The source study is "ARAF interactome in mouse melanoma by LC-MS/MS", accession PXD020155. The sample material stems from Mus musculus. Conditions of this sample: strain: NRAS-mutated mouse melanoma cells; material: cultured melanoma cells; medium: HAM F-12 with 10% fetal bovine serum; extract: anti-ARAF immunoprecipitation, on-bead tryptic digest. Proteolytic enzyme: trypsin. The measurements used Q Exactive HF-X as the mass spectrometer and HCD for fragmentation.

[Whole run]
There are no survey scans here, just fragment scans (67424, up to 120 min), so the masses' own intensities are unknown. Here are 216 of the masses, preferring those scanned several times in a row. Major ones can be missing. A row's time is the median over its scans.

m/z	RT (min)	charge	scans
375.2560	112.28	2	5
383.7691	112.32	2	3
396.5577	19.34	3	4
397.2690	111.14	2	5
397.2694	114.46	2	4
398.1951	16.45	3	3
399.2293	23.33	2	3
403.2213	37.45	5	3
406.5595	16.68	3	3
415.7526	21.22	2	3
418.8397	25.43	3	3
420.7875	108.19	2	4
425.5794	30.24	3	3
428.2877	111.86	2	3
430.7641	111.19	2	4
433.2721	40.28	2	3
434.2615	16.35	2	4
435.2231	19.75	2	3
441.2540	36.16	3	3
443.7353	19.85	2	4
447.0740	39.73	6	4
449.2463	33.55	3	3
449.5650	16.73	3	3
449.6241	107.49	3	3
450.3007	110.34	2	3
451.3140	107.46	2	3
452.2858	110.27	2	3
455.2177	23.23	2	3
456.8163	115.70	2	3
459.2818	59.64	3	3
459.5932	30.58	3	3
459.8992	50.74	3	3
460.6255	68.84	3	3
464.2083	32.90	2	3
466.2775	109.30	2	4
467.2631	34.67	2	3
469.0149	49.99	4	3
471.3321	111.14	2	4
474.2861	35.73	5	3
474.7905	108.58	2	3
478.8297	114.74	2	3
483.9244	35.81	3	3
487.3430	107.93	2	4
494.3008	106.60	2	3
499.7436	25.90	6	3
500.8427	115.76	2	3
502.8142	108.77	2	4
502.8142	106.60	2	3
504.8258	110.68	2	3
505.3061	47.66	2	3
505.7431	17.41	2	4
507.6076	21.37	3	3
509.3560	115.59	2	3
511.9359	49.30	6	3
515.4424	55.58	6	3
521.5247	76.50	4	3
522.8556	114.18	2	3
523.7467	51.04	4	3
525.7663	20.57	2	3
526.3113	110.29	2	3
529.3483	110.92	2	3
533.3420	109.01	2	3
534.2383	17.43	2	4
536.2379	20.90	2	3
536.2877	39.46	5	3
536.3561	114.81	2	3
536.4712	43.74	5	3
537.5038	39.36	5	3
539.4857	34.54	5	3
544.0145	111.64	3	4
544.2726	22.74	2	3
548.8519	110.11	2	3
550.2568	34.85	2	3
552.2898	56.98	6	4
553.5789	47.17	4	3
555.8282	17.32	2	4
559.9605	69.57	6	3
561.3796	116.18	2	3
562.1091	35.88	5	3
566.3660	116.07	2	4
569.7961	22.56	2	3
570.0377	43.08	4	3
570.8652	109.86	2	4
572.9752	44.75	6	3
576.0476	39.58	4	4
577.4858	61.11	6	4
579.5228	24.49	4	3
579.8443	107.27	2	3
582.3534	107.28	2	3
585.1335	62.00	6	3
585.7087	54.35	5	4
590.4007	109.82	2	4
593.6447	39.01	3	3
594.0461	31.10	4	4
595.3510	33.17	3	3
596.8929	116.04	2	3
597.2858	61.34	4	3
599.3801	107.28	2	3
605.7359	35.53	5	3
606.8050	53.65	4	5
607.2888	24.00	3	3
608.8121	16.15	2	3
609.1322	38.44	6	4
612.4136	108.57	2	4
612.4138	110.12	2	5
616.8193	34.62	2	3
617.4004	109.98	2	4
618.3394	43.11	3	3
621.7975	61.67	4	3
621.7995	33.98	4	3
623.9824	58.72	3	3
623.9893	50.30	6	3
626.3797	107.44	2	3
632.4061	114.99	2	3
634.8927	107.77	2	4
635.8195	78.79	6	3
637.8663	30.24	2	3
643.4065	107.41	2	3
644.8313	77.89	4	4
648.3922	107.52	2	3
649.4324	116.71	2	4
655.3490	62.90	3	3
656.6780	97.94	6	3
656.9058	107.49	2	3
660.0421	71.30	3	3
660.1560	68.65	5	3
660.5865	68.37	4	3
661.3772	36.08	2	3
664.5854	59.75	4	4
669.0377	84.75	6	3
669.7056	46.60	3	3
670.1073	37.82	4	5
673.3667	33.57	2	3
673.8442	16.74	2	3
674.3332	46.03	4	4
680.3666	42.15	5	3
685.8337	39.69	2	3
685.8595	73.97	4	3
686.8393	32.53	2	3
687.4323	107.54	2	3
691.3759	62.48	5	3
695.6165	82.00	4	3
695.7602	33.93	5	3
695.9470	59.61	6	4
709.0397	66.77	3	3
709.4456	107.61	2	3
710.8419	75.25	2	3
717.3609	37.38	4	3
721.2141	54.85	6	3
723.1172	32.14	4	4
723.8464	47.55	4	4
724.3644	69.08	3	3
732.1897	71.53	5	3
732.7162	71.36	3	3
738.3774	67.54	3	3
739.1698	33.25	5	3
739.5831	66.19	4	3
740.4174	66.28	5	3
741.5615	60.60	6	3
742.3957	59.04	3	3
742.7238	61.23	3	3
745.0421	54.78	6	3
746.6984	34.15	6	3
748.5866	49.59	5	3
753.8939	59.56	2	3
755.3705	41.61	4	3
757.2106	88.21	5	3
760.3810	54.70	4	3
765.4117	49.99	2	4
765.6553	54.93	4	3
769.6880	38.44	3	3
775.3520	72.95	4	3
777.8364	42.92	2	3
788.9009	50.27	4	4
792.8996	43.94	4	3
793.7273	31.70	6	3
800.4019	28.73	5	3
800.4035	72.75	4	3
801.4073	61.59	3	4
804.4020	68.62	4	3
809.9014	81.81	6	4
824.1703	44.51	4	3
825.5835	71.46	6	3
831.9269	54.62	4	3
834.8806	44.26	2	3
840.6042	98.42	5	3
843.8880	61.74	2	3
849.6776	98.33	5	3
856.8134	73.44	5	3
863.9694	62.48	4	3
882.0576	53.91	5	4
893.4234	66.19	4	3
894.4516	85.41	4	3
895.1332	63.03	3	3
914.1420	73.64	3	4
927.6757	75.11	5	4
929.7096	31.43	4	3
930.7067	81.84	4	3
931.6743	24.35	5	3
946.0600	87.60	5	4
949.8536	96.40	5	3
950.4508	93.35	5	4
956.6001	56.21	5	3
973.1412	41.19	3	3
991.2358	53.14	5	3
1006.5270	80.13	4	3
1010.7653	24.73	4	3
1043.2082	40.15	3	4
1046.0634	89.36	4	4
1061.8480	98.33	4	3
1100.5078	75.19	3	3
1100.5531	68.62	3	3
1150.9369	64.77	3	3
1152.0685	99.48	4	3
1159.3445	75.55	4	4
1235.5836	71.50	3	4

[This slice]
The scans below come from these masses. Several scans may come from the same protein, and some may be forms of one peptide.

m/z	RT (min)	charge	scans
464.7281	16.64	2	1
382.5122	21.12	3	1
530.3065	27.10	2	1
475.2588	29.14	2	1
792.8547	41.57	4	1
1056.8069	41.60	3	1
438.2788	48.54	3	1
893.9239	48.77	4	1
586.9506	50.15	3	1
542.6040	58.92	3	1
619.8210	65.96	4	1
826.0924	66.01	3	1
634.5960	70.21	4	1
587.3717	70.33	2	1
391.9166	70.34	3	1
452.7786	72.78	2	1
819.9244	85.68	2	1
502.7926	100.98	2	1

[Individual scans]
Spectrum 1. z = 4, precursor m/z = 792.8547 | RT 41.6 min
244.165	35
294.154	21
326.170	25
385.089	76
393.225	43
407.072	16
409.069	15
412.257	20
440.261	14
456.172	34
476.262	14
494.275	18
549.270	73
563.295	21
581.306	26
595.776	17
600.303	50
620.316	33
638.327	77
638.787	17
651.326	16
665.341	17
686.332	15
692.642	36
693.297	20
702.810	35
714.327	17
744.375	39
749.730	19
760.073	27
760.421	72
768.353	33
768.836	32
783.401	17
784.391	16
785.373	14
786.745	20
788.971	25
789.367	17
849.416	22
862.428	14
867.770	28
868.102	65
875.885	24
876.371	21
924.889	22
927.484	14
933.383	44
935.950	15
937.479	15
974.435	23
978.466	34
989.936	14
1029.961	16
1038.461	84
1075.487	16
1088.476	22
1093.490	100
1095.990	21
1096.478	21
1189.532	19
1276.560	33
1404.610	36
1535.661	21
Matched peaks:
- 549.270: y5
- 686.332: y6
- 974.435: y9
- 1088.476: y10
- 1189.532: y11
- 1276.560: y12
- 638.787: y12(2+)
- 1404.610: y14
- 702.810: y14(2+)
- 1535.661: y15
- 875.885: y17(2+)
- 933.383: y18(2+)
- 989.936: y19(2+)
- 1038.461: y20(2+)
- 692.642: y20(3+)
- 1095.990: y21(2+)
- 294.154: b3
- 393.225: b4
- 494.275: b5
- 581.306: b6
- 638.327: b7
- 849.416: b10
- 978.466: b11
- 1093.490: b12
- 595.776: b13(2+)
- 924.889: y18-NH3(2+)
- 1029.961: y20-NH3(2+)
- 476.262: b5-H2O
- 563.295: b6-H2O
- 620.316: b7-H2O
- 1075.487: b12-H2O
- 326.170: internal-DPI
- 456.172: internal-PGGED
Candidates, best first:
1) HGVVTSGPGGEDPIDSQMGASTNSSNHPMSSK (prob. 99%)
Source protein: Mediator of RNA polymerase II transcription subunit 1 (Med1, Q925J9)

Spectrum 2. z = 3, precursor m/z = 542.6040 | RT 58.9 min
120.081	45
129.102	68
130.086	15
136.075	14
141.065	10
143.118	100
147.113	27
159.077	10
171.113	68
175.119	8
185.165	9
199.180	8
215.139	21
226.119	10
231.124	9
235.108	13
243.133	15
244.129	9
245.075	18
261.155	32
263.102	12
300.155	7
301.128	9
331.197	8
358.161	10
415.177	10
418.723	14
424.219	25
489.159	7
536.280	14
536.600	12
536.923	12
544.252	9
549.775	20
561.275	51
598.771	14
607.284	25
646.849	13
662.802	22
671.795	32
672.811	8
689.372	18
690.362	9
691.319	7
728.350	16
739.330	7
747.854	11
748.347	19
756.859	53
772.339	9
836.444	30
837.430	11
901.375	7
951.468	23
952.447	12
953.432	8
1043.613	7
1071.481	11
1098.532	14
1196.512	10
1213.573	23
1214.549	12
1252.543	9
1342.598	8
Matched peaks:
- 147.113: y1
- 261.155: y2
- 424.219: y3
- 561.275: y4
- 689.372: y5
- 836.444: y6
- 418.723: y6(2+)
- 951.468: y7
- 1098.532: y8
- 549.775: y8(2+)
- 1213.573: y9
- 607.284: y9(2+)
- 1342.598: y10
- 728.350: y11(2+)
- 756.859: y12(2+)
- 171.113: b2
- 129.102: y1-H2O
- 130.086: y1-NH3
- 244.129: y2-NH3
- 544.252: y4-NH3
- 598.771: y9-NH3(2+)
- 662.802: y10-H2O(2+)
- 747.854: y12-H2O(2+)
- 748.347: y12-NH3(2+)
- 143.118: a2
- 536.600: precursor-H2O(3+)
- 536.923: precursor-NH3(3+)
- 215.139: internal-LE-CO
- 235.108: internal-DF-CO
- 243.133: internal-LE
- 245.075: internal-ED
- 263.102: internal-DF
- 300.155: internal-GLE
- 301.128: internal-HY
- 358.161: internal-LED
- 120.081: immonium F
- 136.075: immonium Y
Candidates, best first:
1) LGLEDFDFKHYNK (prob. 99%)
Source protein: PAN2-PAN3 deadenylation complex catalytic subunit Pan2 (Pan2, Q8BGF7)

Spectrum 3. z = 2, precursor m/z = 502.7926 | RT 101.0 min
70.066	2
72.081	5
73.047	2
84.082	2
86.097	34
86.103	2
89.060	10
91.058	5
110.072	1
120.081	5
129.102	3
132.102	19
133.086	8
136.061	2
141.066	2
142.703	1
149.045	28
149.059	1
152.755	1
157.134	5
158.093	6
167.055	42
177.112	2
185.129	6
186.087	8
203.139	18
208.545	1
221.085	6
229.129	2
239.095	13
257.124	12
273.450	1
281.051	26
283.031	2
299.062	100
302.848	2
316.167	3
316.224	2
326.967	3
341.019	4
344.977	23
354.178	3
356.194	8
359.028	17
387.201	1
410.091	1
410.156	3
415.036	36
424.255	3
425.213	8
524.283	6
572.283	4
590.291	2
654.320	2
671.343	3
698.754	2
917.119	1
Matched peaks:
- 132.102: y1
- 203.139: y2
- 316.224: y3
- 186.087: b2
- 257.124: b3
- 356.194: b4
- 590.291: b6
- 185.129: y2-H2O
- 572.283: b6-H2O
- 158.093: a2
- 229.129: a3
- 72.081: immonium V
- 86.097: immonium L/I
- 120.081: immonium F
Candidates, best first:
1) NAAVFSVLAL (prob. 99%)
Source protein: PAN2-PAN3 deadenylation complex catalytic subunit Pan2 (Pan2, Q8BGF7)

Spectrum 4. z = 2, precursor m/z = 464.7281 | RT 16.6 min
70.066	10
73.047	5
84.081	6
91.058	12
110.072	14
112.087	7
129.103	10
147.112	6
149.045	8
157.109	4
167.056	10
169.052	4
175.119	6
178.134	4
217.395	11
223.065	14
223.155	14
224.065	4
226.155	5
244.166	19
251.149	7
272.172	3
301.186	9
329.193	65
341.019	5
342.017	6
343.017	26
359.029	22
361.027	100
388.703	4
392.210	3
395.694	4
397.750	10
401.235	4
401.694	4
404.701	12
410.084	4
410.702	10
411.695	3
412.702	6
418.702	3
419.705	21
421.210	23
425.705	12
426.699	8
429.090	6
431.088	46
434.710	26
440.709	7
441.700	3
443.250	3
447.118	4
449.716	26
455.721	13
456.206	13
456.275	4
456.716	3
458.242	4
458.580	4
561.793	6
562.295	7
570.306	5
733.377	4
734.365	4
Matched peaks: no ion series assigned
Candidates, best first: no reliable match

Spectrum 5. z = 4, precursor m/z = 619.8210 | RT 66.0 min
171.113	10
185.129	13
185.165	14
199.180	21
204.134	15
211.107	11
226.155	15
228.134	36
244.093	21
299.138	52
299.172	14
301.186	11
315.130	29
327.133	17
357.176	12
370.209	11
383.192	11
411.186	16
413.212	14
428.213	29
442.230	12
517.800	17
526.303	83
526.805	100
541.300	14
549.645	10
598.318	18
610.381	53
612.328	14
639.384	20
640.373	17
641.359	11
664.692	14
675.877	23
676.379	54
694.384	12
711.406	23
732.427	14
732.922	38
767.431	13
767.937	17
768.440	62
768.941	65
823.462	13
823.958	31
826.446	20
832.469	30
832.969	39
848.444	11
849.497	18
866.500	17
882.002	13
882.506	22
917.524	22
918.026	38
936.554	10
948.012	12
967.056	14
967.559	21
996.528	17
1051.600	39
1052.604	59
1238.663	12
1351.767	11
Matched peaks:
- 413.212: y3
- 526.303: y4
- 639.384: y5
- 936.554: y8
- 1351.767: y12
- 676.379: y12(2+)
- 948.012: y17(2+)
- 996.528: y18(2+)
- 664.692: y18(3+)
- 327.133: b2
- 299.138: a2
Candidates, best first:
1) YYASPSDLLDDKTASPIILHEK (prob. 90%)
Source protein: Mediator of RNA polymerase II transcription subunit 1 (Med1, Q925J9)
Another precursor seems to contribute: INEAIVAVQAIIADPKTDHRLGK, charge 4, m/z 618.85; its peaks: y2 204.134, b2 228.134, b3 357.176, b4 428.213, b5 541.300, y5 610.381, b7 711.406, y9 1051.600

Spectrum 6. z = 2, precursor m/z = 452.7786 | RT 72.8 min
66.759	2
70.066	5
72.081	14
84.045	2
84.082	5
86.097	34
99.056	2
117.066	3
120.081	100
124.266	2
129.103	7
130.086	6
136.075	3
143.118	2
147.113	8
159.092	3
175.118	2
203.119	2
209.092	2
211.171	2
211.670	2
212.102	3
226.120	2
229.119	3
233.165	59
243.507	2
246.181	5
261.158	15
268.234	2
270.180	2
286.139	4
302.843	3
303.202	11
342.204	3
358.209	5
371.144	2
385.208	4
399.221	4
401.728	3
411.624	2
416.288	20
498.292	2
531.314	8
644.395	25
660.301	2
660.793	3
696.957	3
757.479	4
Matched peaks:
- 147.113: y1
- 246.181: y2
- 303.202: y3
- 416.288: y4
- 531.314: y5
- 644.395: y6
- 757.479: y7
- 261.158: b2
- 129.103: y1-H2O
- 130.086: y1-NH3
- 233.165: a2
- 229.119: internal-ID
- 270.180: internal-IGV
- 286.139: internal-DIG
- 342.204: internal-LID
- 385.208: internal-DIGV
- 399.221: internal-IDIG
- 72.081: immonium V
- 84.082: immonium K-NH3
- 86.097: immonium L/I
- 120.081: immonium F
Candidates, best first:
1) FLIDIGVK (prob. 99%)
Source protein: PAN2-PAN3 deadenylation complex catalytic subunit Pan2 (Pan2, Q8BGF7)

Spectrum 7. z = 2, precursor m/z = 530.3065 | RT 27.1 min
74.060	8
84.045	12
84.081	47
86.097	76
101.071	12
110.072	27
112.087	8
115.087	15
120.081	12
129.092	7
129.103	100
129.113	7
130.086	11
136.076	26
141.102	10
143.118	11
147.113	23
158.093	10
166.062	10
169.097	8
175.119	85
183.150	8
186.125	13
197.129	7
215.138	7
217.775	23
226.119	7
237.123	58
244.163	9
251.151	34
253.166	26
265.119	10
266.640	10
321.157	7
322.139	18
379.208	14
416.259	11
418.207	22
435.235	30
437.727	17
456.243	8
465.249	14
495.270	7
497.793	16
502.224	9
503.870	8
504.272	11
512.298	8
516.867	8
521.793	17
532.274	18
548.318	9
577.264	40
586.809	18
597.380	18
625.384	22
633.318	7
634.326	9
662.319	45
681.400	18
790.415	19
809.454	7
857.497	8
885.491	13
Matched peaks:
- 175.119: y1
- 435.235: y3
- 548.318: y4
- 790.415: y6
- 512.298: b4
- 625.384: b5
- 885.491: b7
- 158.093: y1-NH3
- 321.157: y2-NH3
- 418.207: y3-NH3
- 465.249: y7-NH3(2+)
- 253.166: b2-NH3
- 495.270: b4-NH3
- 597.380: a5
- 857.497: a7
- 521.793: precursor-NH3(2+)
- 84.045: immonium Q-NH3
- 86.097: immonium L/I
- 101.071: immonium Q
- 112.087: immonium R-NH3
- 129.113: immonium R
- 136.076: immonium Y
Candidates, best first:
1) LRNQIPYR (prob. 95%)
Source protein: PAN2-PAN3 deadenylation complex catalytic subunit Pan2 (Pan2, Q8BGF7)

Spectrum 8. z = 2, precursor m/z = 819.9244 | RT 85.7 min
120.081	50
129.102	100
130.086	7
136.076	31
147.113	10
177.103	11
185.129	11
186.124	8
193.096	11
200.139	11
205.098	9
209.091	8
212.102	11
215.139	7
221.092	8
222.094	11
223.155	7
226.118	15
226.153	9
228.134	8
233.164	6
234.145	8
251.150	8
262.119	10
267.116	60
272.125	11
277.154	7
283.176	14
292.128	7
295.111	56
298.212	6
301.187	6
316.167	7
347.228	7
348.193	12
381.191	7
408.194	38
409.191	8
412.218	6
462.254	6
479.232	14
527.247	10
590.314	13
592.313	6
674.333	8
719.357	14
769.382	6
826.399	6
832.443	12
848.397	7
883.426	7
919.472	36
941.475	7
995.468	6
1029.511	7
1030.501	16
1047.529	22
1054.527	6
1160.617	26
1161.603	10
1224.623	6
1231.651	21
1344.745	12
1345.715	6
Matched peaks:
- 147.113: y1
- 234.145: y2
- 347.228: y3
- 462.254: y4
- 590.314: y5
- 719.357: y6
- 832.443: y7
- 919.472: y8
- 1047.529: y9
- 1160.617: y10
- 1231.651: y11
- 1344.745: y12
- 295.111: b2
- 408.194: b3
- 479.232: b4
- 592.313: b5
- 129.102: y1-H2O
- 130.086: y1-NH3
- 1029.511: y9-H2O
- 1030.501: y9-NH3
- 267.116: a2
- 185.129: internal-LA
- 277.154: internal-YL
- 298.212: internal-LAL
- 348.193: internal-YLA
- 136.076: immonium Y
Candidates, best first:
1) MYLALQSLEQDLSK (prob. 99%)
Source protein: Mediator of RNA polymerase II transcription subunit 1 (Med1, Q925J9)

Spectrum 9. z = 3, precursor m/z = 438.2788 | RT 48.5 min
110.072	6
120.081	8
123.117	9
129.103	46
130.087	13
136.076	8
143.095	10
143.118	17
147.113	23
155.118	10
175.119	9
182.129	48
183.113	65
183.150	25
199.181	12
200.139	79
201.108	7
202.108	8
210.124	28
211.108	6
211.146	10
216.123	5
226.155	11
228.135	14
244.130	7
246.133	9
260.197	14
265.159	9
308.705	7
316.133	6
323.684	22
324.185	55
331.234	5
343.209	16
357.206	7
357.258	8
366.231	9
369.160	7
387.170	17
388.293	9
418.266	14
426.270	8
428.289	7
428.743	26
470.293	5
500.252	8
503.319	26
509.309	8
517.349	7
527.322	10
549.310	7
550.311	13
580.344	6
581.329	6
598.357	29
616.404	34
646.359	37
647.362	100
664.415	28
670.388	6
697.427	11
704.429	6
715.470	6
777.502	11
Matched peaks:
- 147.113: y1
- 260.197: y2
- 388.293: y3
- 503.319: y4
- 616.404: y5
- 308.705: y5(2+)
- 715.470: y6
- 226.155: b2
- 426.270: b4
- 527.322: b5
- 598.357: b6
- 697.427: b7
- 129.103: y1-H2O
- 130.087: y1-NH3
- 509.309: b5-H2O
- 580.344: b6-H2O
- 581.329: b6-NH3
Candidates, best first:
1) KPSLTAVIDKLK (prob. 99%)
Source protein: Mediator of RNA polymerase II transcription subunit 1 (Med1, Q925J9)

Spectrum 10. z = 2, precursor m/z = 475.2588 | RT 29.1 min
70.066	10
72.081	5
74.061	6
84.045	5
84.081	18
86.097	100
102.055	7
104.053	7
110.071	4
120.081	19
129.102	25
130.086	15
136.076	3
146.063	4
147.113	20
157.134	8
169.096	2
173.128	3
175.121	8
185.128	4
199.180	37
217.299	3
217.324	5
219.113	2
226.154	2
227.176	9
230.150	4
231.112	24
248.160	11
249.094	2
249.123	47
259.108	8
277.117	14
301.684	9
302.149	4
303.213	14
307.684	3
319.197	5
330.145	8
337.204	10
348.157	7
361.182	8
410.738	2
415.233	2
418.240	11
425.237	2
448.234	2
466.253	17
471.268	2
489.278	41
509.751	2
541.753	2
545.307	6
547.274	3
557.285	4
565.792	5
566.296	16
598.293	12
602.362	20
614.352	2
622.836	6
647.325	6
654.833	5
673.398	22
Matched peaks:
- 147.113: y1
- 303.213: y2
- 418.240: y3
- 489.278: y4
- 602.362: y5
- 301.684: y5(2+)
- 673.398: y6
- 337.204: y6(2+)
- 410.738: y7(2+)
- 277.117: b2
- 348.157: b3
- 129.102: y1-H2O
- 130.086: y1-NH3
- 471.268: y4-H2O
- 259.108: b2-H2O
- 330.145: b3-H2O
- 102.055: a1
- 249.123: a2
- 466.253: precursor-H2O(2+)
- 157.134: internal-AL-CO
- 185.128: internal-AL
- 219.113: internal-FA
- 84.045: immonium E-H2O
- 84.081: immonium K-NH3
- 86.097: immonium L/I
- 120.081: immonium F
Candidates, best first:
1) EFALADRK (prob. 99%)
Source protein: PAN2-PAN3 deadenylation complex catalytic subunit Pan2 (Pan2, Q8BGF7)

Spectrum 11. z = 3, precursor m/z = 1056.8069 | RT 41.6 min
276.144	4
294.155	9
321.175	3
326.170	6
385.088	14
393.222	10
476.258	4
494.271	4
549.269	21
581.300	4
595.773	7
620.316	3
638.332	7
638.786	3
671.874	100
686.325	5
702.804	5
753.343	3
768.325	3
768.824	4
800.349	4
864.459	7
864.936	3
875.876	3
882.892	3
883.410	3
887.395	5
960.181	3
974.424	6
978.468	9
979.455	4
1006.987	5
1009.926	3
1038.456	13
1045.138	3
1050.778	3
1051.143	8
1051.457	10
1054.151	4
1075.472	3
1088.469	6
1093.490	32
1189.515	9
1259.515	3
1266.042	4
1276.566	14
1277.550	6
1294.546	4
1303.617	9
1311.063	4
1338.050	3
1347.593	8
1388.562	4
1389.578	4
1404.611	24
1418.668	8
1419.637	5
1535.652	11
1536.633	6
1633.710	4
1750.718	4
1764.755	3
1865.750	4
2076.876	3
Same neutral mass as scan 1, in a different charge state and at about the same time. The peaks in common include scan 1's y11, y12, y12(2+), y14, y14(2+), y15, y17(2+) and y20(2+).
Matched peaks:
- 321.175: y3
- 549.269: y5
- 686.325: y6
- 887.395: y8
- 974.424: y9
- 1088.469: y10
- 1189.515: y11
- 1276.566: y12
- 638.786: y12(2+)
- 1347.593: y13
- 1404.611: y14
- 702.804: y14(2+)
- 1535.652: y15
- 768.325: y15(2+)
- 1750.718: y17
- 875.876: y17(2+)
- 1865.750: y18
- 1038.456: y20(2+)
- 1266.042: y25(2+)
- 1294.546: y26(2+)
- 1338.050: y27(2+)
- 294.155: b3
- 393.222: b4
- 494.271: b5
- 581.300: b6
- 638.332: b7
- 978.468: b11
- 1093.490: b12
- 595.773: b13(2+)
- 1303.617: b14
- 1418.668: b15
- 753.343: b16(2+)
- 1764.755: b18
- 882.892: b18(2+)
- 1259.515: y12-NH3
- 276.144: b3-H2O
- 476.258: b5-H2O
- 620.316: b7-H2O
- 1075.472: b12-H2O
- 1051.143: precursor-NH3(3+)
- 326.170: internal-DPI
- 768.824: y15(2+)+i
Candidates, best first:
1) HGVVTSGPGGEDPIDSQMGASTNSSNHPMSSK (prob. 99%)
Source protein: Mediator of RNA polymerase II transcription subunit 1 (Med1, Q925J9)

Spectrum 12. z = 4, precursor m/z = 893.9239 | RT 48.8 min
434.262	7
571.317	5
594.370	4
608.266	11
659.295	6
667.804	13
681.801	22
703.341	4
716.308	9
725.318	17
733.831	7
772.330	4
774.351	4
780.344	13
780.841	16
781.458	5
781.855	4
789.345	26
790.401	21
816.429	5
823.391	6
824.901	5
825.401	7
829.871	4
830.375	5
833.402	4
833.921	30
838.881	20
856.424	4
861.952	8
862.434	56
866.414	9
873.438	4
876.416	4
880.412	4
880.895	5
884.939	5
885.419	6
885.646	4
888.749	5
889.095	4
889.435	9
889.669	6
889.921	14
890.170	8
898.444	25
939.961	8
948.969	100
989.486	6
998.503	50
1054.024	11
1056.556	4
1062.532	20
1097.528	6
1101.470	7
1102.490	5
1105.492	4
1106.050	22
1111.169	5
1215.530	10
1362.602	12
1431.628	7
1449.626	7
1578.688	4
Matched peaks:
- 434.262: y4
- 571.317: y5
- 781.458: y7
- 790.401: y14(2+)
- 833.921: y15(2+)
- 898.444: y16(2+)
- 948.969: y17(2+)
- 998.503: y18(2+)
- 1062.532: y19(2+)
- 1106.050: y20(2+)
- 1111.169: y29(3+)
- 1215.530: b10
- 608.266: b10(2+)
- 1362.602: b11
- 681.801: b11(2+)
- 1449.626: b12
- 725.318: b12(2+)
- 789.345: b13(2+)
- 838.881: b14(2+)
- 825.401: y15-NH3(2+)
- 889.921: y16-NH3(2+)
- 939.961: y17-H2O(2+)
- 989.486: y18-H2O(2+)
- 1054.024: y19-NH3(2+)
- 1097.528: y20-NH3(2+)
- 1431.628: b12-H2O
- 716.308: b12-H2O(2+)
- 780.344: b13-H2O(2+)
- 780.841: b13-NH3(2+)
- 829.871: b14-H2O(2+)
- 830.375: b14-NH3(2+)
- 880.895: b15-NH3(2+)
- 889.669: precursor-NH3(4+)
Candidates, best first:
1) LKESDHEFDNFSQVTESPTGREEEPLHTVSK (prob. 90%)
Source protein: PAN2-PAN3 deadenylation complex catalytic subunit Pan2 (Pan2, Q8BGF7)

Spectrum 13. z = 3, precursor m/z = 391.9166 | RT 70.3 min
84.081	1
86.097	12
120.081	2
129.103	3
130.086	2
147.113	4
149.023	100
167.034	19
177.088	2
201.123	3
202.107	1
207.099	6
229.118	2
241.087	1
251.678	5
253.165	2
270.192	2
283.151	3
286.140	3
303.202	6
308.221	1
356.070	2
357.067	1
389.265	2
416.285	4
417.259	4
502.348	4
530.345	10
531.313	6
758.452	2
Against scan 6, this peptide measures about 269.19 Da heavier. Recurring here: that scan's y1, y3, y4 and y5. Moved by the same mass: that scan's b2 to 530.345 (b4 here).
Matched peaks:
- 147.113: y1
- 303.202: y3
- 416.285: y4
- 531.313: y5
- 270.192: b2
- 417.259: b3
- 530.345: b4
- 758.452: b6
- 129.103: y1-H2O
- 130.086: y1-NH3
- 253.165: b2-NH3
- 389.265: a3
- 502.348: a4
- 286.140: internal-DIG
- 84.081: immonium K-NH3
- 86.097: immonium L/I
- 120.081: immonium F
Candidates, best first:
1) LRFLIDIGVK (prob. 99%)
Source protein: PAN2-PAN3 deadenylation complex catalytic subunit Pan2 (Pan2, Q8BGF7)

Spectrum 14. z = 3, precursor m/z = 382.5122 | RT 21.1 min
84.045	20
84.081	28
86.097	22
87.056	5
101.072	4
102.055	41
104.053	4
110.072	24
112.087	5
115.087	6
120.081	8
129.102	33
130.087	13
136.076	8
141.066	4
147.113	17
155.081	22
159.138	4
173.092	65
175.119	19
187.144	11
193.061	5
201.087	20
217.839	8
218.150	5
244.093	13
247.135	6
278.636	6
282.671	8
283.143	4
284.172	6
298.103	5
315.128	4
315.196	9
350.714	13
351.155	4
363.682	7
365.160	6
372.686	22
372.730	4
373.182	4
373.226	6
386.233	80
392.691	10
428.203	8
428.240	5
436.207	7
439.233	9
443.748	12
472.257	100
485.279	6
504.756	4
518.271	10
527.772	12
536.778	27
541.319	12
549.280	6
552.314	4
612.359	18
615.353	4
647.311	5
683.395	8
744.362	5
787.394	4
Matched peaks:
- 147.113: y1
- 284.172: y2
- 518.271: y4
- 647.311: y5
- 744.362: y6
- 372.686: y6(2+)
- 129.102: y1-H2O
- 130.087: y1-NH3
- 363.682: y6-H2O(2+)
- 428.203: y7-H2O(2+)
- 87.056: a1
- 84.045: immonium E-H2O
- 84.081: immonium K-NH3
- 102.055: immonium E
- 110.072: immonium H
- 120.081: immonium F
Candidates, best first:
1) NGTEPESFHK (prob. 90%)
Source protein: PAN2-PAN3 deadenylation complex catalytic subunit Pan2 (Pan2, Q8BGF7)

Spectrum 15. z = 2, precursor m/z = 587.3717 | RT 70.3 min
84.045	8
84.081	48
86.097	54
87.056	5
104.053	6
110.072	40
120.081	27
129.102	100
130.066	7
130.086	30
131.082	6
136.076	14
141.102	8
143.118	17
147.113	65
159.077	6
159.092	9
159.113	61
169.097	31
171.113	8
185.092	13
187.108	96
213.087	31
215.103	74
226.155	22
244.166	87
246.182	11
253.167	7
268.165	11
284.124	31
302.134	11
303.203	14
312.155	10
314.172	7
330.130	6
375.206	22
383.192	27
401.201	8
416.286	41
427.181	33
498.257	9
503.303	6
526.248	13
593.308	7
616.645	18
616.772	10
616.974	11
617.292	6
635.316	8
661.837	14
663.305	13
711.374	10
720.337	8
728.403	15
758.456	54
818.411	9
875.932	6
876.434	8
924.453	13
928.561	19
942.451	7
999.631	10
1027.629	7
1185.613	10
Same neutral mass as scan 13, in a different charge state and at about the same time. Recurring here: scan 13's b6, y1, y3 and y4.
Matched peaks:
- 147.113: y1
- 246.182: y2
- 303.203: y3
- 416.286: y4
- 758.456: b6
- 928.561: b8
- 1027.629: b9
- 129.102: y1-H2O
- 130.086: y1-NH3
- 253.167: b2-NH3
- 999.631: a9
- 84.081: immonium K-NH3
- 86.097: immonium L/I
- 120.081: immonium F
Candidates, best first:
1) LRFLIDIGVK (prob. 90%)
Source protein: PAN2-PAN3 deadenylation complex catalytic subunit Pan2 (Pan2, Q8BGF7)

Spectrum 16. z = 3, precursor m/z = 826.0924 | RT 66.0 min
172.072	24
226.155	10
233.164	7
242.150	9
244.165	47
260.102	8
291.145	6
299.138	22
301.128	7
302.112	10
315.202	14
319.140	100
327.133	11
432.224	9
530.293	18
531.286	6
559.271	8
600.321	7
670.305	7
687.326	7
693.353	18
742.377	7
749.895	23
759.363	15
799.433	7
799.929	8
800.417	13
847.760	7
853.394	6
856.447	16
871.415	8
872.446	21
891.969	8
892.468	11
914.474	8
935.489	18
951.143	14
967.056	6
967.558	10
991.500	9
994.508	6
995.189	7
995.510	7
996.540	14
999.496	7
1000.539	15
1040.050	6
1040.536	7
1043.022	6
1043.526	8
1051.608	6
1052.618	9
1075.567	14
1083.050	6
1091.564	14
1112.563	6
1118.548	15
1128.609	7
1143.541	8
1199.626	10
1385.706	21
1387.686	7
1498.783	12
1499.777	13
Matched peaks:
- 996.540: y18(2+)
- 1040.050: y19(2+)
- 1075.567: y20(2+)
- 327.133: b2
- 299.138: a2
Candidates, best first:
1) YYASPSDLLDDKTASPIILHEK (prob. 60%)
2) NGFIQSLKDDPSQSTNVLGEAKK (prob. 10%)
3) none of these (prob. 30%)
Source protein: Mediator of RNA polymerase II transcription subunit 1 (Med1, Q925J9), if the peptide is right

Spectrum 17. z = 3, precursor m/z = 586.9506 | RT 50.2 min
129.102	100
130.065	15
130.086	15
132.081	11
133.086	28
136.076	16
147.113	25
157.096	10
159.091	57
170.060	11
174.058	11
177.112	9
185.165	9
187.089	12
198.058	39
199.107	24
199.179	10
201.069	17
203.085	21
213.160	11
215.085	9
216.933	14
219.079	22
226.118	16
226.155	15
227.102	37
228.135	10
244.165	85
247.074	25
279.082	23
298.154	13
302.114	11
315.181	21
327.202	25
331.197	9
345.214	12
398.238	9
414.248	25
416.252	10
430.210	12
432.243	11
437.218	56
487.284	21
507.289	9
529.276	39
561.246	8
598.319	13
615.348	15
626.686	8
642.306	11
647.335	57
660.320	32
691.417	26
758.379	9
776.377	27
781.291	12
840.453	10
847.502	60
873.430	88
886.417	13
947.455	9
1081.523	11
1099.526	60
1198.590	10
Matched peaks:
- 147.113: y1
- 244.165: y2
- 331.197: y3
- 432.243: y4
- 647.335: y6
- 776.377: y7
- 873.430: y8
- 437.218: y8(2+)
- 1099.526: y10
- 1198.590: y11
- 247.074: b2
- 561.246: b4
- 660.320: b5
- 886.417: b7
- 129.102: y1-H2O
- 130.086: y1-NH3
- 226.155: y2-H2O
- 157.096: y3-H2O(2+)
- 1081.523: y10-H2O
- 642.306: b5-H2O
- 219.079: a2
- 199.107: internal-PE-CO
- 227.102: internal-PE
- 302.114: internal-DW
- 315.181: internal-WK
- 414.248: internal-WKV
- 430.210: internal-DWK
- 529.276: internal-DWKV
- 159.091: immonium W
Candidates, best first:
1) MDWKVPEPESQTSPK (prob. 99%)
Source protein: PAN2-PAN3 deadenylation complex catalytic subunit Pan2 (Pan2, Q8BGF7)

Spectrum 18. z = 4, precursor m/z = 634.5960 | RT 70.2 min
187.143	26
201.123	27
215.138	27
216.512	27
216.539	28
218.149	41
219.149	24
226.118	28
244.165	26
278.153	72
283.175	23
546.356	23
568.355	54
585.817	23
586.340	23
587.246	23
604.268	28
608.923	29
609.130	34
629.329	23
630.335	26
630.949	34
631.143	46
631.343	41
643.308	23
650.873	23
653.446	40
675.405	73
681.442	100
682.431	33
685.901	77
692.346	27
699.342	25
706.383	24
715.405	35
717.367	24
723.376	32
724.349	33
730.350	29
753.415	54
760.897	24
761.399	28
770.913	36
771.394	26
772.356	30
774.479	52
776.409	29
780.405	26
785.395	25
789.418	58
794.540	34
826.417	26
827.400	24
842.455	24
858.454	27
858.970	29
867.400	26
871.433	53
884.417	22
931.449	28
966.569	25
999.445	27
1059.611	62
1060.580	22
Matched peaks:
- 278.153: y2
- 730.350: y6
- 867.400: y7
- 785.395: y12(2+)
- 871.433: y14(2+)
- 568.355: b5
- 681.442: b6
- 794.540: b7
- 966.569: b9
- 753.415: b19(3+)
- 776.409: y12-H2O(2+)
- 219.149: b4-NH3(2+)
- 653.446: a6
- 630.335: precursor-NH3(4+)
Candidates, best first:
1) ALRLNLIGDKLQWFHSHLDMK (prob. 90%)
Source protein: Translation machinery-associated protein 16 (Tma16, Q9CR02)

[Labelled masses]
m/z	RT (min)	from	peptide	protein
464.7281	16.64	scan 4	unassigned	-
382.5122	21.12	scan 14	NGTEPESFHK	Pan2
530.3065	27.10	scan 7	LRNQIPYR	Pan2
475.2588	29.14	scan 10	EFALADRK	Pan2
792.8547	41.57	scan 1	HGVVTSGPGGEDPIDSQMGASTNSSNHPMSSK	Med1
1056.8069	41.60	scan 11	HGVVTSGPGGEDPIDSQMGASTNSSNHPMSSK	Med1
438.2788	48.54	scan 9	KPSLTAVIDKLK	Med1
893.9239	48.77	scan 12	LKESDHEFDNFSQVTESPTGREEEPLHTVSK	Pan2
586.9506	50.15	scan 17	MDWKVPEPESQTSPK	Pan2
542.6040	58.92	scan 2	LGLEDFDFKHYNK	Pan2
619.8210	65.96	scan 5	YYASPSDLLDDKTASPIILHEK	Med1
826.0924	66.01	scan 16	YYASPSDLLDDKTASPIILHEK (uncertain)	Med1, if the peptide is right
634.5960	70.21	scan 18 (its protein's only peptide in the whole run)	ALRLNLIGDKLQWFHSHLDMK	Tma16 (rests on one peptide)
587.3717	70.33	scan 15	LRFLIDIGVK	Pan2
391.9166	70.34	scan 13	LRFLIDIGVK	Pan2
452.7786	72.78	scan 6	FLIDIGVK	Pan2
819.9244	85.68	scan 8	MYLALQSLEQDLSK	Med1
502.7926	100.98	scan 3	NAAVFSVLAL	Pan2

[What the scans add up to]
- Scans 1, 5, 8, 9 and 11: 4 peptides of Mediator of RNA polymerase II transcription subunit 1 (Med1, Q925J9). These scans cover residues 173-186, 224-245 and 1302-1345 of its 1575 residues. Scan 16 may belong here too.
- Scans 2, 3, 6, 7, 10, 12, 13, 14, 15 and 17: 9 peptides of PAN2-PAN3 deadenylation complex catalytic subunit Pan2 (Pan2, Q8BGF7). These scans cover residues 450-488, 500-512, 773-780, 1068-1077, 1155-1164 and 1176-1200 of its 1200 residues.